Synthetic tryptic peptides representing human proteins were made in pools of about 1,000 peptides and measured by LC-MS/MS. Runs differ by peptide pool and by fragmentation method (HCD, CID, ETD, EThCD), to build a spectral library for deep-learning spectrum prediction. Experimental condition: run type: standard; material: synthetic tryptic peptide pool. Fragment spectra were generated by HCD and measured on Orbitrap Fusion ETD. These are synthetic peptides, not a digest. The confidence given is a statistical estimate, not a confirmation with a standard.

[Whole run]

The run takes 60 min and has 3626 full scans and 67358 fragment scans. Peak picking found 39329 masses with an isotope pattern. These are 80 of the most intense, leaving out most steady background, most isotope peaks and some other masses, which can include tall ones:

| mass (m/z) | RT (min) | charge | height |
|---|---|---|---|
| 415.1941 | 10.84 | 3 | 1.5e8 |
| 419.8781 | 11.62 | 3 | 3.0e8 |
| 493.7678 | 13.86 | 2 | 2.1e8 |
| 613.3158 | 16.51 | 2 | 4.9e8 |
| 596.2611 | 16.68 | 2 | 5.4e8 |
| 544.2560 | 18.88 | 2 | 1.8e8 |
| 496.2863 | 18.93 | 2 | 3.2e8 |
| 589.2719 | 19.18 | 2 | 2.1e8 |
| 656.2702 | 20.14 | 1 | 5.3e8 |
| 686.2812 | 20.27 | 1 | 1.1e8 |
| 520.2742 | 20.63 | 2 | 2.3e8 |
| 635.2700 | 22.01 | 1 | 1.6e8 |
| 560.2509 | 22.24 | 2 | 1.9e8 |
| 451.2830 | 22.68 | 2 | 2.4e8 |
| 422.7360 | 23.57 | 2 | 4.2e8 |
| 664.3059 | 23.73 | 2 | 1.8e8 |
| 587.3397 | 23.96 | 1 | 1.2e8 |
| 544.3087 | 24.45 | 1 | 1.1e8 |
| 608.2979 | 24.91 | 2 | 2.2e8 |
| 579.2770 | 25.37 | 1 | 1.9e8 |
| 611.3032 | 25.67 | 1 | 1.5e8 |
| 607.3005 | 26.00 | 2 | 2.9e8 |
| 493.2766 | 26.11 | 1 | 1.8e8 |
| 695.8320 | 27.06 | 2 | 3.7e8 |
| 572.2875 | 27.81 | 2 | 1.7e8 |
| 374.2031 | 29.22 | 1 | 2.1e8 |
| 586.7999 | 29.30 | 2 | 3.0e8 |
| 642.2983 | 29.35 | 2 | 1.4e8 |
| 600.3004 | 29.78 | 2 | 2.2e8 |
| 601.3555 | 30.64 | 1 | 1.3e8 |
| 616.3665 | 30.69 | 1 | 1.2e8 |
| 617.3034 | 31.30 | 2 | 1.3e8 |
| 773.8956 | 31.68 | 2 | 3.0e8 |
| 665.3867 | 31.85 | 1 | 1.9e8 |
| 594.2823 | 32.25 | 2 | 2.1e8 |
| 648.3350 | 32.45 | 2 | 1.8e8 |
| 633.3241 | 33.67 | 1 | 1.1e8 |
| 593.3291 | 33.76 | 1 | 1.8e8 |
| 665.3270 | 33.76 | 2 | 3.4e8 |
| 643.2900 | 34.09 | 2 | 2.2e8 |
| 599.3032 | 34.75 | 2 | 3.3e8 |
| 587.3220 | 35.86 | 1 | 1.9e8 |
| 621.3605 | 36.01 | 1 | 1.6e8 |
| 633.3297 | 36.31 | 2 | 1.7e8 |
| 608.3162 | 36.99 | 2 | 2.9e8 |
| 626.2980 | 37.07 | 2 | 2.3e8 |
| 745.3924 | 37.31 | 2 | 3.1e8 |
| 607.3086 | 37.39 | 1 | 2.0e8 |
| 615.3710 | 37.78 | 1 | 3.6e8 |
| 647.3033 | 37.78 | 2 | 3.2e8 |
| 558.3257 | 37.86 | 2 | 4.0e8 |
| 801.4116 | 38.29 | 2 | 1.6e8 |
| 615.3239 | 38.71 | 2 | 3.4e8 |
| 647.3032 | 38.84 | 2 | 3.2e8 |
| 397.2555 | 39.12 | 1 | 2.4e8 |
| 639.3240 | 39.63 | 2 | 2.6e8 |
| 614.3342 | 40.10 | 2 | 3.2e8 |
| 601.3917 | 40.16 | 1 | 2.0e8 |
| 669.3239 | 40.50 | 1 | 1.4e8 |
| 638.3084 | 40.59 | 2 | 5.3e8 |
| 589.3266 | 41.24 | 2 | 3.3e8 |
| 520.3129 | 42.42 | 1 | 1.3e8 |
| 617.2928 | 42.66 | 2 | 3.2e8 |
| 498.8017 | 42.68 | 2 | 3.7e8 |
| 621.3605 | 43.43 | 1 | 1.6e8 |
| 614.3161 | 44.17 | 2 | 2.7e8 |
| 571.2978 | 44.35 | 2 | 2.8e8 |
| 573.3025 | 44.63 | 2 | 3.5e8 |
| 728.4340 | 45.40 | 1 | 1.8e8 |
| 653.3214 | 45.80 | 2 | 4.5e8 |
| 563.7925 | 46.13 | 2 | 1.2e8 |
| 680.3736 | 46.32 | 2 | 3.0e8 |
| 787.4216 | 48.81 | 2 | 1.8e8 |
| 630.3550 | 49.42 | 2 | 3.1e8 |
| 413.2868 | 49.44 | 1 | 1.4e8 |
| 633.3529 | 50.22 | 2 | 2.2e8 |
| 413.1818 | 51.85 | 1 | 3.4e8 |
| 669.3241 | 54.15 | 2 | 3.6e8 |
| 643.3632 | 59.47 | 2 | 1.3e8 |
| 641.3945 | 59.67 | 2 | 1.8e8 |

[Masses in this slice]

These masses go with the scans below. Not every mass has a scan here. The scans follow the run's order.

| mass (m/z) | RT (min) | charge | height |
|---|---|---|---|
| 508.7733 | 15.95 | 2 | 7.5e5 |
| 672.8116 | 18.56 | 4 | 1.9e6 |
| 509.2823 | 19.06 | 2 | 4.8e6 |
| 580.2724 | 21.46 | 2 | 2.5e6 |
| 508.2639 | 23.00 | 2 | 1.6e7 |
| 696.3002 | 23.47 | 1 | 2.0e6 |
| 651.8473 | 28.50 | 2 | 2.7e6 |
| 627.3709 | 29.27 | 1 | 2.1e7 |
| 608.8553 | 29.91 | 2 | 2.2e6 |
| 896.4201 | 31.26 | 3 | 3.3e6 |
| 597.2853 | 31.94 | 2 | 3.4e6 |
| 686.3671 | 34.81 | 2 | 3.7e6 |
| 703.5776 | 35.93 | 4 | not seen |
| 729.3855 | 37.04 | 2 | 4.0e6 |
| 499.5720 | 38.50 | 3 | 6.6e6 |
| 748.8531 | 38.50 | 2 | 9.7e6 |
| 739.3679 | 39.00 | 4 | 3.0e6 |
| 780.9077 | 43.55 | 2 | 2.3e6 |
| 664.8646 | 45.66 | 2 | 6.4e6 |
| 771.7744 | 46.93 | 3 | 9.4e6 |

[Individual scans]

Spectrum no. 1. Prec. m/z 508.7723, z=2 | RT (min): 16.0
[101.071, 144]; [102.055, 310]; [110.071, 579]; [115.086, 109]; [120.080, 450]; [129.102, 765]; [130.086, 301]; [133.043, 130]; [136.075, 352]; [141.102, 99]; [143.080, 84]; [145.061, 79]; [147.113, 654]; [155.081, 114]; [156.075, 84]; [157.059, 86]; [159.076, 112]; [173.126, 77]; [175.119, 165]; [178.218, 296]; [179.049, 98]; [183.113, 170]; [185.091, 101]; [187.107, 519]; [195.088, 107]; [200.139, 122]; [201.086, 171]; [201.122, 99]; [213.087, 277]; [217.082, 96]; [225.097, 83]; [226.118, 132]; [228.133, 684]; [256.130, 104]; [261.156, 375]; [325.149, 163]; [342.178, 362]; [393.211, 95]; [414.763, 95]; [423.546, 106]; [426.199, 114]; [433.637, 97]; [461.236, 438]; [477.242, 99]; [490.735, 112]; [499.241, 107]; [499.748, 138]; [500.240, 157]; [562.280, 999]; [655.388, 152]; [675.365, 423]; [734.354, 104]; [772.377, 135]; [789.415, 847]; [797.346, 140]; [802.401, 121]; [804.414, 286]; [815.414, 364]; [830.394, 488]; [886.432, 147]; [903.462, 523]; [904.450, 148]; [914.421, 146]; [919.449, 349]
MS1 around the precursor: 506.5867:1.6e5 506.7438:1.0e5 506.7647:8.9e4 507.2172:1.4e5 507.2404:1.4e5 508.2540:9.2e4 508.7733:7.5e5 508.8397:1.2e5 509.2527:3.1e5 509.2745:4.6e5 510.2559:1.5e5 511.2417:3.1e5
Matched peaks:
147.113,y1
261.156,y2
461.236,y4
562.280,y5
675.365,y6
789.415,y7
903.462,y8
228.133,b2
342.178,b3
129.102,y1-H2O
130.086,y1-NH3
772.377,y7-NH3
886.432,y8-NH3
325.149,b3-NH3
200.139,a2
201.086,int AE
102.055,E immonium
Likeliest peptide: LNNLTAENK (confidence 99%)

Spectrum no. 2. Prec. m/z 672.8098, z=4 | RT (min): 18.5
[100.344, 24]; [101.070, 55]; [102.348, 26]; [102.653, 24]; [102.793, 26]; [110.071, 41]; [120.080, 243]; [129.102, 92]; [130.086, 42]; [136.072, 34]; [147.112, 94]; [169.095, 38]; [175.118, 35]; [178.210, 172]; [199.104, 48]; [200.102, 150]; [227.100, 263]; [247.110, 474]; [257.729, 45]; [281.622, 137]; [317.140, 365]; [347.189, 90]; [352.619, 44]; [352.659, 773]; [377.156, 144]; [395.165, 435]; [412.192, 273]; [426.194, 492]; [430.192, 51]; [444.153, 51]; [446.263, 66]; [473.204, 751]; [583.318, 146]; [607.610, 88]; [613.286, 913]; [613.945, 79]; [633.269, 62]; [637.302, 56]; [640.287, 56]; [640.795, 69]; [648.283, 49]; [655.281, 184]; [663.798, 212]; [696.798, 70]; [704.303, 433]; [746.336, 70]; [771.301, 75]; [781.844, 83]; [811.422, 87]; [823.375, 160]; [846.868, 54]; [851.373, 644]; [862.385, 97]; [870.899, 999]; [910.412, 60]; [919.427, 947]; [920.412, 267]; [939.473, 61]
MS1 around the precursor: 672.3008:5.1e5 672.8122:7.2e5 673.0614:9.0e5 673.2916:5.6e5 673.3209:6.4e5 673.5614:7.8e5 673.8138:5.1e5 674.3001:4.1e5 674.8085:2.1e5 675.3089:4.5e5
Matched peaks:
147.112,y1
347.189,y3
446.263,y4
583.318,y5
811.422,y7
939.473,y8
870.899,y16++
919.427,y17++
613.286,y17+++
281.622,b5++
633.269,b6
317.140,b6++
704.303,b7
352.659,b7++
851.373,b8
426.194,b8++
129.102,y1-H2O
130.086,y1-NH3
862.385,y16-NH3++
910.412,y17-H2O++
823.375,a8
200.102,int GAA
395.165,int EHGA
101.070,Q immonium
110.071,H immonium
120.080,F immonium
Likeliest peptide: HTEHGAAFPPGSSC(+57.02)GQQQEVHVAEK (confidence 90%)

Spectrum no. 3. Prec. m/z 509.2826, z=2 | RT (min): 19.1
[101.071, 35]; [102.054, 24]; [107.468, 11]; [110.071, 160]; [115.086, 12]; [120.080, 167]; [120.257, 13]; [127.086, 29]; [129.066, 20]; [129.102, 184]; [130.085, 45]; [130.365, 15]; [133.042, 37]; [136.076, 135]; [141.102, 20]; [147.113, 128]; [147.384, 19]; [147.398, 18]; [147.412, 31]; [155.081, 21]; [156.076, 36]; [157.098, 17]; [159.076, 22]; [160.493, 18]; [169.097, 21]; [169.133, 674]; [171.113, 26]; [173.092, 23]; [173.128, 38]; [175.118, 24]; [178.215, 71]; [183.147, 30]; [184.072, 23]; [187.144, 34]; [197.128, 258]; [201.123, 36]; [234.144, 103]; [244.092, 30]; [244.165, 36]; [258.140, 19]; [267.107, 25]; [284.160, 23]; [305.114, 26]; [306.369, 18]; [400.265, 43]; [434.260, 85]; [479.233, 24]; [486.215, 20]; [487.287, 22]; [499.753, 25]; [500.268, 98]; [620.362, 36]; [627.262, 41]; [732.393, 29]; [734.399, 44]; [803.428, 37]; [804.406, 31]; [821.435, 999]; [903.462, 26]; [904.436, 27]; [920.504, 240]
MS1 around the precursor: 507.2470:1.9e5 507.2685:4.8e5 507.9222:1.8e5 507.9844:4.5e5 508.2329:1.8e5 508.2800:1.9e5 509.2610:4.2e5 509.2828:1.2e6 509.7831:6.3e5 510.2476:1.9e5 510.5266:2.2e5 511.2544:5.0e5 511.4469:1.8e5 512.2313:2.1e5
Matched peaks:
147.113,y1
234.144,y2
434.260,y4
620.362,y6
734.399,y7
821.435,y8
920.504,y9
197.128,b2
284.160,b3
129.102,y1-H2O
130.085,y1-NH3
803.428,y8-H2O
804.406,y8-NH3
169.133,a2
173.128,int SL-CO
201.123,int SL
Likeliest peptide: PVSNSVSLSK (confidence 99%)

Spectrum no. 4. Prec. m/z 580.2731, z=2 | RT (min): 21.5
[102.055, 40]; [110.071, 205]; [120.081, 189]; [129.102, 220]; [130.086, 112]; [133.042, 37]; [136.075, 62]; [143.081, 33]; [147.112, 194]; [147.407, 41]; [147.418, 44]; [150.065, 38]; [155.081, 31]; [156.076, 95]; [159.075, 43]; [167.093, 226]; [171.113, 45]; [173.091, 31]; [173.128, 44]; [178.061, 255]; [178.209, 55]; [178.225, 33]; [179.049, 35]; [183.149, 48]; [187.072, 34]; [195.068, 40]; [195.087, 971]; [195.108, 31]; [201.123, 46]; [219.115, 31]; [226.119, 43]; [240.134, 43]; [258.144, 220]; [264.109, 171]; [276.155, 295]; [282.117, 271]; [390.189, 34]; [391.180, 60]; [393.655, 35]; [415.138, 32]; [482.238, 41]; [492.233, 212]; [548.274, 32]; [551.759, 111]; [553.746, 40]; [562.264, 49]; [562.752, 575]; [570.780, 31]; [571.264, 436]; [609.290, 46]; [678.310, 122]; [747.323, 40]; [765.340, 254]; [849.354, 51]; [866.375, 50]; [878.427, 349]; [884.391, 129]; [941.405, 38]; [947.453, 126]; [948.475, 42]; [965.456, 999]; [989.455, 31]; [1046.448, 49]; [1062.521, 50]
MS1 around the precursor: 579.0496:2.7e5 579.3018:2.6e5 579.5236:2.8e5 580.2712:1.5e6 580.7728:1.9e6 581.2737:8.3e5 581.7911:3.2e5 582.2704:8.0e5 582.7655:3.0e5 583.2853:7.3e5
Matched peaks:
147.112,y1
276.155,y2
391.180,y3
492.233,y4
678.310,y5
765.340,y6
878.427,y7
965.456,y8
551.759,y9++
195.087,b2
282.117,b3
482.238,b5
884.391,b8
129.102,y1-H2O
130.086,y1-NH3
258.144,y2-H2O
747.323,y6-H2O
947.453,y8-H2O
264.109,b3-H2O
866.375,b8-H2O
167.093,a2
571.264,precursor-H2O++
173.128,int SL-CO
201.123,int SL
102.055,E immonium
110.071,H immonium
Likeliest peptide: GHSLSWTDEK (confidence 99%)

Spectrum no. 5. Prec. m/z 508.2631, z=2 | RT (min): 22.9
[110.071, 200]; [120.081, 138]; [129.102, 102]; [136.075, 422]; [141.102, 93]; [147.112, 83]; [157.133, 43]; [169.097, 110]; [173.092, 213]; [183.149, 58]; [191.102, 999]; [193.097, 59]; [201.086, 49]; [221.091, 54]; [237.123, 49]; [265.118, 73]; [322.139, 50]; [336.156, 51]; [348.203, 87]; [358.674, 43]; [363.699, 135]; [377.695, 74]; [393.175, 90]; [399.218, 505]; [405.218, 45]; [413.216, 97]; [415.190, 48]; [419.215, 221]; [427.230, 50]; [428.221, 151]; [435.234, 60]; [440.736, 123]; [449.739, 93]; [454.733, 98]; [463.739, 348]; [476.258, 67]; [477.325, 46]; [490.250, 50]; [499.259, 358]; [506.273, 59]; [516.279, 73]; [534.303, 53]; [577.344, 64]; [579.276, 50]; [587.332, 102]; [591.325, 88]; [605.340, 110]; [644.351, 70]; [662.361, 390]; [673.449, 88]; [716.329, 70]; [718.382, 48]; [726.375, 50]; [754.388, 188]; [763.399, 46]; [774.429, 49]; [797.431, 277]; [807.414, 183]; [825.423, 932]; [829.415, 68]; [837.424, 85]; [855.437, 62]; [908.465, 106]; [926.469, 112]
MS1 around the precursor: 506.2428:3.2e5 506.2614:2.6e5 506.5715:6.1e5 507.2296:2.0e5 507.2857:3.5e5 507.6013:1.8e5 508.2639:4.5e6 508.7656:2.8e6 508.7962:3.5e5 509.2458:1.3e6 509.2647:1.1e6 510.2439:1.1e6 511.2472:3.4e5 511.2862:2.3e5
Matched peaks:
191.102,y2
169.097,b2
506.273,b5
605.340,b6
662.361,b7
825.423,b8
413.216,b8++
926.469,b9
463.739,b9++
173.092,y2-H2O
336.156,y3-H2O
393.175,y4-H2O
579.276,y6-H2O
716.329,y7-H2O
358.674,y7-H2O++
829.415,y8-H2O
587.332,b6-H2O
644.351,b7-H2O
807.414,b8-H2O
908.465,b9-H2O
454.733,b9-H2O++
141.102,a2
577.344,a6
797.431,a8
499.259,precursor-H2O++
193.097,int GY-CO
221.091,int GY
237.123,int YT-CO
265.118,int YT
322.139,int GYT
348.203,int PLH
435.234,int PLHS
534.303,int PLHSV
591.325,int PLHSVG
110.071,H immonium
136.075,Y immonium
Likeliest peptide: APLHSVGYTA (confidence 99%)

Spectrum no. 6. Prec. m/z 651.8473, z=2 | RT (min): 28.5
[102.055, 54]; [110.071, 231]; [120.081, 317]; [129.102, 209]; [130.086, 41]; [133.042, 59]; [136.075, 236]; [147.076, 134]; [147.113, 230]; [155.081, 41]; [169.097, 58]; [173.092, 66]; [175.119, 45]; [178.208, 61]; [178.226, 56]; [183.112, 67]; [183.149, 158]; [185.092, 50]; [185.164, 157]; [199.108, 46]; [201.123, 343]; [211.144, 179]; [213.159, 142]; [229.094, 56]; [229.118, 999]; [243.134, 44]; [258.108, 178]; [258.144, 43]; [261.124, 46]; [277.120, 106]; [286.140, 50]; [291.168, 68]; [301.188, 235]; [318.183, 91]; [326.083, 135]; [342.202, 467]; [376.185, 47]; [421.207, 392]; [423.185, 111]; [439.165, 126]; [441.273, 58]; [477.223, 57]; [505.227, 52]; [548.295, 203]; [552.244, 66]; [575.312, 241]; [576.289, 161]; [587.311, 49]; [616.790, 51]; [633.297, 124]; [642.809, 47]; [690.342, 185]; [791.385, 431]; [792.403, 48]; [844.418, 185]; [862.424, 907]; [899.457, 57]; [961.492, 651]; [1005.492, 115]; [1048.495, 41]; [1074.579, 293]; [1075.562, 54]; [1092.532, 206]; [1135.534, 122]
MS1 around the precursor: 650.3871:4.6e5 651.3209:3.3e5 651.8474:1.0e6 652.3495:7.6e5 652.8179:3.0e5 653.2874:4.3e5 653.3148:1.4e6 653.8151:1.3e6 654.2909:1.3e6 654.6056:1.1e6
Matched peaks:
147.113,y1
291.168,y3
575.312,y7
690.342,y8
791.385,y9
862.424,y10
961.492,y11
1074.579,y12
229.118,b2
342.202,b3
441.273,b4
899.457,b10
129.102,y1-H2O
130.086,y1-NH3
844.418,y10-H2O
201.123,a2
155.081,int AT-H2O
173.092,int AT
185.164,int IV-CO
213.159,int IV
243.134,int EI
258.144,int GLS
102.055,E immonium
Likeliest peptide: VEIVATDGGGLSGK (confidence 99%)

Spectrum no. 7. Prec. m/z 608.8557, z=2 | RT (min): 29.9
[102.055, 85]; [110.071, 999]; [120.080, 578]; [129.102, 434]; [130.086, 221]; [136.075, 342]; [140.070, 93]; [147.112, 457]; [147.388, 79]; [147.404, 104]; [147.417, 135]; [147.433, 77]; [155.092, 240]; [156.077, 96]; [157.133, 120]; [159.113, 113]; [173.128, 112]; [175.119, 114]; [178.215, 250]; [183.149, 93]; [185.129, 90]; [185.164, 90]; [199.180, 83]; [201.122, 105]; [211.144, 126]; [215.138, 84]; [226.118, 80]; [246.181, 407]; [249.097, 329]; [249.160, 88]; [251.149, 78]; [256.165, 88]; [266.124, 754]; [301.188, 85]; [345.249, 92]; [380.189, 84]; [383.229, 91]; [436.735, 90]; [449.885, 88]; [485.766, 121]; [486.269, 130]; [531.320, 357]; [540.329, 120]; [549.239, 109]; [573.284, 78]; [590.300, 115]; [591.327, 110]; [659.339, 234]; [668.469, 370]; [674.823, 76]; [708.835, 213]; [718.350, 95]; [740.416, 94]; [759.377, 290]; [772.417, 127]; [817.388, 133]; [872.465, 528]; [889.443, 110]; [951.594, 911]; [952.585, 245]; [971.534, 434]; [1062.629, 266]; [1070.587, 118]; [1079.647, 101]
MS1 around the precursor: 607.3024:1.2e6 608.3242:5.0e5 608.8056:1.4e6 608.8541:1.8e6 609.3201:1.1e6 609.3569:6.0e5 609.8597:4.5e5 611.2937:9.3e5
Matched peaks:
147.112,y1
246.181,y2
345.249,y3
668.469,y6
951.594,y9
1079.647,y10
540.329,y10++
266.124,b2
549.239,b5
759.377,b7
380.189,b7++
872.465,b8
436.735,b8++
971.534,b9
486.269,b9++
1070.587,b10
129.102,y1-H2O
130.086,y1-NH3
1062.629,y10-NH3
531.320,y10-H2O++
249.097,b2-NH3
183.149,int PL-CO
211.144,int PL
102.055,E immonium
110.071,H immonium
952.585,y9 isotope
Likeliest peptide: HQGPEPLLVVK (confidence 99%)

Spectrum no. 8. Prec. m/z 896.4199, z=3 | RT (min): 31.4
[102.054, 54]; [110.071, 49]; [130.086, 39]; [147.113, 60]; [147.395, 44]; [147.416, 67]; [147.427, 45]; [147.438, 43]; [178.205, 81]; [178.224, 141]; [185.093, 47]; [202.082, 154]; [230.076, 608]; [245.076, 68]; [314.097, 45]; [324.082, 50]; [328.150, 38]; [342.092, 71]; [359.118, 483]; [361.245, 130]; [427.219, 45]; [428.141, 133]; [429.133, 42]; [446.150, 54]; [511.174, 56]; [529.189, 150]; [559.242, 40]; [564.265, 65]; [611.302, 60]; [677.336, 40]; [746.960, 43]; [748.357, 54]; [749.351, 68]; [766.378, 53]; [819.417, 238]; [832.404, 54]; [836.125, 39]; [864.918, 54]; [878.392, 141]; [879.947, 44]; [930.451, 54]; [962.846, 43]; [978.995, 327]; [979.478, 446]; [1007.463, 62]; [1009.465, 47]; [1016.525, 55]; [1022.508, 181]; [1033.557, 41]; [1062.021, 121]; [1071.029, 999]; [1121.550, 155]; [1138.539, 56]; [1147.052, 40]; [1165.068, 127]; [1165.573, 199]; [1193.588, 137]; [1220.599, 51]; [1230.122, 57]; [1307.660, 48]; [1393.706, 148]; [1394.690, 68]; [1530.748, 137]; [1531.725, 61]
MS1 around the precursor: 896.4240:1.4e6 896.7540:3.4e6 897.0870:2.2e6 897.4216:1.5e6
Matched peaks:
147.113,y1
361.245,y3
819.417,y7
1033.557,y9
1193.588,y10
1393.706,y12
1530.748,y13
879.947,y15++
930.451,y16++
978.995,y17++
1022.508,y18++
1071.029,y19++
1121.550,y20++
1165.068,y21++
230.076,b2
359.118,b3
446.150,b4
878.392,b16++
130.086,y1-NH3
1016.525,y9-NH3
1062.021,y19-H2O++
1220.599,y22-H2O++
342.092,b3-NH3
428.141,b4-H2O
429.133,b4-NH3
529.189,b5-H2O
202.082,a2
185.093,int PS
245.076,int DE
328.150,int PTE
427.219,int PTEV
611.302,int PSPTEV
102.054,E immonium
110.071,H immonium
1165.573,y21++ isotope
1394.690,y12 isotope
Likeliest peptide: NDESTPSPTEVHSLC(+57.02)TISNQETIK (confidence 99%)

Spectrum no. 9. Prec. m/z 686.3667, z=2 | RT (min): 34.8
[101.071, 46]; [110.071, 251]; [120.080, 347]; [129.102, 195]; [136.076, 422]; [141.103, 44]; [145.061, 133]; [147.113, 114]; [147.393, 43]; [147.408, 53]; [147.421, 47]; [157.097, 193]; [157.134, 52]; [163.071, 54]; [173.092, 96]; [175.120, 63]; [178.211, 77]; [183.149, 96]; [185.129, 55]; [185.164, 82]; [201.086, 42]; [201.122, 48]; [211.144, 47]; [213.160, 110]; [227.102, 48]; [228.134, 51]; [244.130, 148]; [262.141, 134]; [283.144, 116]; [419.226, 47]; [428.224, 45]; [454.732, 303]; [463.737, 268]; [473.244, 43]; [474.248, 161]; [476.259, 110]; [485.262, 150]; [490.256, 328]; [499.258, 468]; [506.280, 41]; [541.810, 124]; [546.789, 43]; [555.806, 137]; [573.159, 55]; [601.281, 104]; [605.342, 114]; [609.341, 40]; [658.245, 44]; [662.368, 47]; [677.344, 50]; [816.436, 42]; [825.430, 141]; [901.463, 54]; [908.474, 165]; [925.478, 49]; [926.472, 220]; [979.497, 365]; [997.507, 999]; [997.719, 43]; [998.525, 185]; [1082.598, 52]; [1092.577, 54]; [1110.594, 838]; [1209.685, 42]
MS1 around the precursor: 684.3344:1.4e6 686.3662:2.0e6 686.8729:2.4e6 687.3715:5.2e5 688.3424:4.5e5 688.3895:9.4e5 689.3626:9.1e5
Relative to scan 5, the neutral mass is about 356.21 Da heavier. Shared peaks include that scan's b5, b6, b7, b8, b9 and b9++.
Matched peaks:
163.071,y2
262.141,y3
506.280,b5
605.342,b6
662.368,b7
825.430,b8
926.472,b9
463.737,b9++
997.507,b10
499.258,b10++
1110.594,b11
555.806,b11++
1209.685,b12
145.061,y2-H2O
244.130,y3-H2O
908.474,b9-H2O
454.732,b9-H2O++
979.497,b10-H2O
490.256,b10-H2O++
1092.577,b11-H2O
546.789,b11-H2O++
141.103,a2
1082.598,a11
677.344,precursor-H2O++
129.102,int VG-CO
157.097,int VG
157.134,int AL-CO
173.092,int TA
183.149,int PL-CO
185.129,int AL
185.164,int LV-CO
211.144,int PL
213.160,int LV
110.071,H immonium
136.076,Y immonium
998.525,b10 isotope
Likeliest peptide: APLHSVGYTALVGS (confidence 99%)

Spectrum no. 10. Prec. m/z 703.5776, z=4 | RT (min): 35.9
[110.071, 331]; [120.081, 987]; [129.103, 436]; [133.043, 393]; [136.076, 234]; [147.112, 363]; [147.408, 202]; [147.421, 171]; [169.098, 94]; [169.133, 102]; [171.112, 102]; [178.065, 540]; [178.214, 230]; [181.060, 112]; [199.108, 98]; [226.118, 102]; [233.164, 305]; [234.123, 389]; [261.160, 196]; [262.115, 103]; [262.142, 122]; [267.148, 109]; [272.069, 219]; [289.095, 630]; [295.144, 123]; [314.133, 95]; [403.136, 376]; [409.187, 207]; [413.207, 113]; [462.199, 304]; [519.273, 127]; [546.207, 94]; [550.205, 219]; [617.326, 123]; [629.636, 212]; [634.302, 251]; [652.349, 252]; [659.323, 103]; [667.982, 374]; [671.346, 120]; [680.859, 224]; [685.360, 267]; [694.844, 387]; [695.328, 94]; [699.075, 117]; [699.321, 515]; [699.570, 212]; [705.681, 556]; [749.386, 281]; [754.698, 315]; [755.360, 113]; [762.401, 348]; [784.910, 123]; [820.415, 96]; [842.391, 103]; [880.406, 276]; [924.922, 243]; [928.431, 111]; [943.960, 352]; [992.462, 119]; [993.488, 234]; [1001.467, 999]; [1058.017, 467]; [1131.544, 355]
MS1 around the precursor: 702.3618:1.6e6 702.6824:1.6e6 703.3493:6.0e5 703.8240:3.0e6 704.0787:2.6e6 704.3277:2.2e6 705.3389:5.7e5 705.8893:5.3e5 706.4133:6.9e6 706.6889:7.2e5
Matched peaks:
147.112,y1
262.142,y2
519.273,y5
634.302,y6
762.401,y7
652.349,y12++
680.859,y13++
749.386,y14++
784.910,y15++
820.415,y16++
943.960,y18++
629.636,y18+++
1001.467,y19++
667.982,y19+++
1058.017,y20++
705.681,y20+++
1131.544,y21++
754.698,y21+++
289.095,b2
403.136,b3
550.205,b4
129.103,y1-H2O
992.462,y19-H2O++
272.069,b2-NH3
133.043,a1
699.075,precursor-H2O++++
699.321,precursor-NH3++++
171.112,int AV
199.108,int PT
233.164,int FI-CO
234.123,int NF-CO
261.160,int FI
262.115,int NF
267.148,int FF-CO
295.144,int FF
409.187,int NFF
110.071,H immonium
120.081,F immonium
699.570,precursor-NH3++++ isotope
Likeliest peptide: C(+57.02)QNFFIDSC(+57.02)AAHGPPTFVKDSAVDK (confidence 99%)

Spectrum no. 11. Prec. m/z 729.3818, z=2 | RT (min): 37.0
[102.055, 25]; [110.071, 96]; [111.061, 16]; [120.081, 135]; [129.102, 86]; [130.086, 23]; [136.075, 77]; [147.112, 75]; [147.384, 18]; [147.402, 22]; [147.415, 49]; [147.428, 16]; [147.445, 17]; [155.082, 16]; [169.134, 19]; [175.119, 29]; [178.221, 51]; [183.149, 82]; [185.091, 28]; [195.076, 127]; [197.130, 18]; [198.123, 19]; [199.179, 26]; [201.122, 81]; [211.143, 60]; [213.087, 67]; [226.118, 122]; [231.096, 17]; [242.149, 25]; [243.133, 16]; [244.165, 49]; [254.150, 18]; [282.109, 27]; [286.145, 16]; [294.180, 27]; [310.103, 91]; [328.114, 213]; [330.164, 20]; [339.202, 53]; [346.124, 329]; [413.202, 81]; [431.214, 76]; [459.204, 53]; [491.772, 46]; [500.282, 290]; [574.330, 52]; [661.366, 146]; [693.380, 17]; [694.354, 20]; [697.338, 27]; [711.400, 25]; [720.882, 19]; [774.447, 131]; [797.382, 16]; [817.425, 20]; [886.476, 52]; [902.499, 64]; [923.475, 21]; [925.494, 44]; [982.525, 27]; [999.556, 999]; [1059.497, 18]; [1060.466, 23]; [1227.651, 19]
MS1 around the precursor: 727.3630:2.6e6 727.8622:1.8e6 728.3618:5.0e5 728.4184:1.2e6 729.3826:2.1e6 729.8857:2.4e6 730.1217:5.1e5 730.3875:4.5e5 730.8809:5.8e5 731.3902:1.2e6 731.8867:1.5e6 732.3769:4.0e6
Matched peaks:
574.330,y5
661.366,y6
774.447,y7
902.499,y8
999.556,y9
500.282,y9++
1227.651,y11
231.096,b2
346.124,b3
459.204,b4
797.382,b7
982.525,y9-NH3
491.772,y9-NH3++
213.087,b2-H2O
328.114,b3-H2O
102.055,a1
431.214,a4
720.882,precursor-NH3++
183.149,int IP-CO
198.123,int PQ-CO
201.122,int LS
211.143,int IP
226.118,int PQ
242.149,int QL
330.164,int TDI
339.202,int IPQ
Likeliest peptide: ETDIPQLSQASRL (confidence 99%)

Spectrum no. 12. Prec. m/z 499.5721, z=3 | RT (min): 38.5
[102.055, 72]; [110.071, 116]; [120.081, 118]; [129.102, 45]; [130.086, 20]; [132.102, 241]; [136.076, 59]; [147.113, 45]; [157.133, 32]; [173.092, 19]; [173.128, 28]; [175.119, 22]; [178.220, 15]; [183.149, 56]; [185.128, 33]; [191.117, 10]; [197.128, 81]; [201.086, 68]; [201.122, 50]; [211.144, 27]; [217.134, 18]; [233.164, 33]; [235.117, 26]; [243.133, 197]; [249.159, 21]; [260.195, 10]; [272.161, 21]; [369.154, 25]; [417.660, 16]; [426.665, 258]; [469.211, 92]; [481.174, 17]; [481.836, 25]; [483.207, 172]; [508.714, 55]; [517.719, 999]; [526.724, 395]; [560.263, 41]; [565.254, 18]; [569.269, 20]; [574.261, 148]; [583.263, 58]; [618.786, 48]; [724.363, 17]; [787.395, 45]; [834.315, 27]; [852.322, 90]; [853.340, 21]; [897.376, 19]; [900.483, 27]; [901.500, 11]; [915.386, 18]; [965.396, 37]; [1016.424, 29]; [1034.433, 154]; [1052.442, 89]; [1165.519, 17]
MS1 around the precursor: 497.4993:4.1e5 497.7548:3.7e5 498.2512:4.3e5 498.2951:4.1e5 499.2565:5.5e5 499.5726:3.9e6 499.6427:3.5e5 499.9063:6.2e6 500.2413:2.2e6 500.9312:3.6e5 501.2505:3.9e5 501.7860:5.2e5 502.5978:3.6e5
Matched peaks:
132.102,y1
235.117,b2
369.154,b6++
852.322,b7
426.665,b7++
965.396,b8
483.207,b8++
1052.442,b9
526.724,b9++
1165.519,b10
583.263,b10++
618.786,b11++
243.133,y2-H2O
834.315,b7-H2O
417.660,b7-H2O++
1034.433,b9-H2O
517.719,b9-H2O++
574.261,b10-H2O++
157.133,int LA-CO
173.092,int AE-CO
173.128,int IS-CO
185.128,int LA
201.086,int AE
201.122,int IS
272.161,int SLA
102.055,E immonium
110.071,H immonium
136.076,Y immonium
853.340,b7 isotope
Likeliest peptide: HPSHDYDISLAEL (confidence 99%)

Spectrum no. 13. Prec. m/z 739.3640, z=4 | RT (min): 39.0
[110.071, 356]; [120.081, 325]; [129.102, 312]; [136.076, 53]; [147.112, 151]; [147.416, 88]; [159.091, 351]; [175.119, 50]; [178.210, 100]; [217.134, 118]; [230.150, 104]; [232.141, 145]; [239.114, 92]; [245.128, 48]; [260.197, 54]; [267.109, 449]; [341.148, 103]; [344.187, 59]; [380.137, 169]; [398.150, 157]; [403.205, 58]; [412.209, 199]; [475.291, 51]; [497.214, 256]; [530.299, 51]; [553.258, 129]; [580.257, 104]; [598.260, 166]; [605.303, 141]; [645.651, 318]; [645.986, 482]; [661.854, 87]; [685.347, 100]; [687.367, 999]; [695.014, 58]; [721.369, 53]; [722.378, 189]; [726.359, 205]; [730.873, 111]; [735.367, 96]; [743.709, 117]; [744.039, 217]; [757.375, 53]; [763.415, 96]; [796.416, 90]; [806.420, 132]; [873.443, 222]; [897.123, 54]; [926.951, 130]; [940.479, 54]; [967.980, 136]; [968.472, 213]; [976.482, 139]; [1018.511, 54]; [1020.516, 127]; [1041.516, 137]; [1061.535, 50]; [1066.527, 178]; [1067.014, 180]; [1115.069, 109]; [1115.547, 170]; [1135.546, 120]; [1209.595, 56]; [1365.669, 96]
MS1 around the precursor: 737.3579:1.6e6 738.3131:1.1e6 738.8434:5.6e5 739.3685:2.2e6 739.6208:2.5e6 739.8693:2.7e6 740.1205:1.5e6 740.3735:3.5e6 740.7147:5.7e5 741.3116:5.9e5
Matched peaks:
147.112,y1
260.197,y2
475.291,y4
687.367,y6
344.187,y6++
873.443,y7
1020.516,y8
1135.546,y9
968.472,y16++
645.986,y16+++
1066.527,y18++
1115.069,y19++
743.709,y19+++
267.109,b2
398.150,b3
497.214,b4
598.260,b5
726.359,b6
412.209,b7++
722.378,b13++
967.980,b17++
645.651,b17+++
1041.516,b18++
129.102,y1-H2O
380.137,b3-H2O
580.257,b5-H2O
403.205,b7-H2O++
239.114,a2
230.150,int TK
341.148,int PDQ
110.071,H immonium
120.081,F immonium
159.091,W immonium
744.039,y19+++ isotope
1067.014,y18++ isotope
Likeliest peptide: HEMVTKPPVISSHFTQDFWPDQSIK (confidence 90%)

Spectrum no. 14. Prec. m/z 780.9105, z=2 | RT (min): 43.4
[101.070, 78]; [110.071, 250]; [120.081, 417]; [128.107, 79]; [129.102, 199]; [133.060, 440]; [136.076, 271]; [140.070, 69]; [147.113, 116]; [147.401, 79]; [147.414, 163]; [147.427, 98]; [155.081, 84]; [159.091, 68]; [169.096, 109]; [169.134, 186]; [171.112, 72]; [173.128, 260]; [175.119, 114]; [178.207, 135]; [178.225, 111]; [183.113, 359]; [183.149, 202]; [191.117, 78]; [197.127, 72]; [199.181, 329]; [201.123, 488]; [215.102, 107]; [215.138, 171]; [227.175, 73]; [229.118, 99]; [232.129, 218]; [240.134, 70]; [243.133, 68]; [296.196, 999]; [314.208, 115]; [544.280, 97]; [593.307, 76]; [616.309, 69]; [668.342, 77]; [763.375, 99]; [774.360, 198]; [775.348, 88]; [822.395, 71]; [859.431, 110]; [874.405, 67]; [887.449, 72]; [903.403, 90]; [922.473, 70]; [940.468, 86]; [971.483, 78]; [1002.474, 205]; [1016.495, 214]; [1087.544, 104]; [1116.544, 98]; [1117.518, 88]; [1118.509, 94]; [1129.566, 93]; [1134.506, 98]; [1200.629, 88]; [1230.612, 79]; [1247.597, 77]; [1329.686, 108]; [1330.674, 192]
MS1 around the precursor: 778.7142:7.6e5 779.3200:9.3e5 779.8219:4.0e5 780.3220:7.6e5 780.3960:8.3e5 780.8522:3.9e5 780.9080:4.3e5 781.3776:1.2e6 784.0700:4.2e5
Matched peaks:
133.060,y1
232.129,y2
859.431,y7
1134.506,y9
1247.597,y10
201.123,b2
314.208,b3
940.468,b8
1087.544,b9
544.280,b9++
1200.629,b10
1329.686,b11
215.102,y2-NH3
1116.544,y9-H2O
1117.518,y9-NH3
1230.612,y10-NH3
183.113,b2-H2O
296.196,b3-H2O
922.473,b8-H2O
173.128,a2
197.127,int TL-H2O
199.181,int LI-CO
215.138,int TL
227.175,int LI
229.118,int EV
243.133,int LE
101.070,Q immonium
110.071,H immonium
120.081,F immonium
1118.509,y9-NH3 isotope
Likeliest peptide: VTLIQM(+15.99)THFLEVN (confidence 99%)

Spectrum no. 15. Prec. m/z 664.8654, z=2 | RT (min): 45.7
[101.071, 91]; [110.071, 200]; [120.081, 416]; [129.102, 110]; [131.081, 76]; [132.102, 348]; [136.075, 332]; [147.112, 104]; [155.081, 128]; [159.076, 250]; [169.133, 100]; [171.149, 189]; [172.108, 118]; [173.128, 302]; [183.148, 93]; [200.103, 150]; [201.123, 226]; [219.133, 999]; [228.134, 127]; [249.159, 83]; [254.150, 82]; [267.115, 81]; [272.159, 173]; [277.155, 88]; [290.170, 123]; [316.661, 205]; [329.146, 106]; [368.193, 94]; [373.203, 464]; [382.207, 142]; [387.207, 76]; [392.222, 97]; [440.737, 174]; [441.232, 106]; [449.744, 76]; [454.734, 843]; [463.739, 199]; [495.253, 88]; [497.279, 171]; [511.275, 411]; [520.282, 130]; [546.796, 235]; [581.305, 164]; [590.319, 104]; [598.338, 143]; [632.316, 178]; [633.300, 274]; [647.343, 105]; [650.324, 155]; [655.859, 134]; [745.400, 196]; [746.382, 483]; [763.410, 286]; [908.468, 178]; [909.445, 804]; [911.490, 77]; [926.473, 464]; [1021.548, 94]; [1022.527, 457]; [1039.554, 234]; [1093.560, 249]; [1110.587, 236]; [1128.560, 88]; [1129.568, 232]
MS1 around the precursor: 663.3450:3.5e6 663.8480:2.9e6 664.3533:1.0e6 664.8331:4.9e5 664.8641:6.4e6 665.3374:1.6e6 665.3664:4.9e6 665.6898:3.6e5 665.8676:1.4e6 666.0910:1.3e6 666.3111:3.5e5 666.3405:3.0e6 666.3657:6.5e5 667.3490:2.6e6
Matched peaks:
132.102,y1
219.133,y2
290.170,y3
200.103,b2
329.146,b3
650.324,b6
763.410,b7
382.207,b7++
926.473,b8
463.739,b8++
1039.554,b9
520.282,b9++
1110.587,b10
201.123,y2-H2O
272.159,y3-H2O
495.253,b5-H2O
632.316,b6-H2O
633.300,b6-NH3
316.661,b6-H2O++
745.400,b7-H2O
746.382,b7-NH3
373.203,b7-H2O++
908.468,b8-H2O
909.445,b8-NH3
454.734,b8-H2O++
1021.548,b9-H2O
1022.527,b9-NH3
511.275,b9-H2O++
1093.560,b10-NH3
546.796,b10-H2O++
590.319,b11-H2O++
101.071,a1
172.108,a2
655.859,precursor-H2O++
131.081,int AS-CO
159.076,int AS
249.159,int LY-CO
277.155,int LY
110.071,H immonium
136.075,Y immonium
Likeliest peptide: QAEIAHLYIASL (confidence 99%)

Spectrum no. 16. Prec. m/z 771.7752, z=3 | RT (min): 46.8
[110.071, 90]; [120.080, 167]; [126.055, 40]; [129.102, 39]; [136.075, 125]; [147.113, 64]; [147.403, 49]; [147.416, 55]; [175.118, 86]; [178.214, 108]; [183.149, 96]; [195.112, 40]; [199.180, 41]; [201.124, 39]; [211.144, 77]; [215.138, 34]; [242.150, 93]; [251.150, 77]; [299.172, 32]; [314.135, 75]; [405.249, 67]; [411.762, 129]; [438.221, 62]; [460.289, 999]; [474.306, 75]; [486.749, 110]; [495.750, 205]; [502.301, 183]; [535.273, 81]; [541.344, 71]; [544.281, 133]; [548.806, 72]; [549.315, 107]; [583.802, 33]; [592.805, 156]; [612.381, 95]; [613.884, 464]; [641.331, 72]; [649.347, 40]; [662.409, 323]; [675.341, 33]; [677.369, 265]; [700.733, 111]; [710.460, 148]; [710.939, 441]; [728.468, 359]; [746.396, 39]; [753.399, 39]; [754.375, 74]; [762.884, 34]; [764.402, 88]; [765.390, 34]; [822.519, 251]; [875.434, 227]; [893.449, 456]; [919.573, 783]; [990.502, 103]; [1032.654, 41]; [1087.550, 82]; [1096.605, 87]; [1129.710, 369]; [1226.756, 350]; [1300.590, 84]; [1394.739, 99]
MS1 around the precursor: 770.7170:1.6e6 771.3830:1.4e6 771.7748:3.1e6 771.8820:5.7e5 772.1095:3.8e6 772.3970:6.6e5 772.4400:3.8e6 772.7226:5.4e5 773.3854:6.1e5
Matched peaks:
175.118,y1
541.344,y5
612.381,y6
822.519,y8
411.762,y8++
919.573,y9
460.289,y9++
1032.654,y10
1129.710,y11
1226.756,y12
613.884,y12++
662.409,y13++
710.939,y14++
251.150,b2
549.315,b5
677.369,b7
764.402,b8
893.449,b9
990.502,b10
495.750,b10++
1087.550,b11
544.281,b11++
592.805,b12++
641.331,b13++
1394.739,b14
746.396,b15++
875.434,b9-H2O
438.221,b9-H2O++
486.749,b10-H2O++
535.273,b11-H2O++
583.802,b12-H2O++
183.149,int PL-CO
195.112,int PP
211.144,int PL
242.150,int LQ
299.172,int GLQ
314.135,int SEP
405.249,int PPPL
502.301,int PPPPL
110.071,H immonium
Likeliest peptide: IHGLQGASEPPPPLPPLAGVLPR (confidence 99%)

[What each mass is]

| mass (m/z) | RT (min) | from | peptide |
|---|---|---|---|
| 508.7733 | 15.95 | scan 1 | LNNLTAENK |
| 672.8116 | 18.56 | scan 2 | HTEHGAAFPPGSSC(+57.02)GQQQEVHVAEK |
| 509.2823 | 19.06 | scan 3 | PVSNSVSLSK |
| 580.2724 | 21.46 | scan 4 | GHSLSWTDEK |
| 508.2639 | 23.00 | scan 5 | APLHSVGYTA |
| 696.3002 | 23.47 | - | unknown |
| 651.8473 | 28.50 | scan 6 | VEIVATDGGGLSGK |
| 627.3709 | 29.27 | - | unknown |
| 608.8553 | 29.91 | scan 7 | HQGPEPLLVVK |
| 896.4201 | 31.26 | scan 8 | NDESTPSPTEVHSLC(+57.02)TISNQETIK |
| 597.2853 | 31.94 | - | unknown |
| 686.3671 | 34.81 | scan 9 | APLHSVGYTALVGS |
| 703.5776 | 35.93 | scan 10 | C(+57.02)QNFFIDSC(+57.02)AAHGPPTFVKDSAVDK |
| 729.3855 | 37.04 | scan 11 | ETDIPQLSQASRL |
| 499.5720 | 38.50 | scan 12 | HPSHDYDISLAEL |
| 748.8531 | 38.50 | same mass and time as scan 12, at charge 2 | HPSHDYDISLAEL |
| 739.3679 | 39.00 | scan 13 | HEMVTKPPVISSHFTQDFWPDQSIK |
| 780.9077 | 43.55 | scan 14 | VTLIQM(+15.99)THFLEVN |
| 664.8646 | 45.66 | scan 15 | QAEIAHLYIASL |
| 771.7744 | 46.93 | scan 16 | IHGLQGASEPPPPLPPLAGVLPR |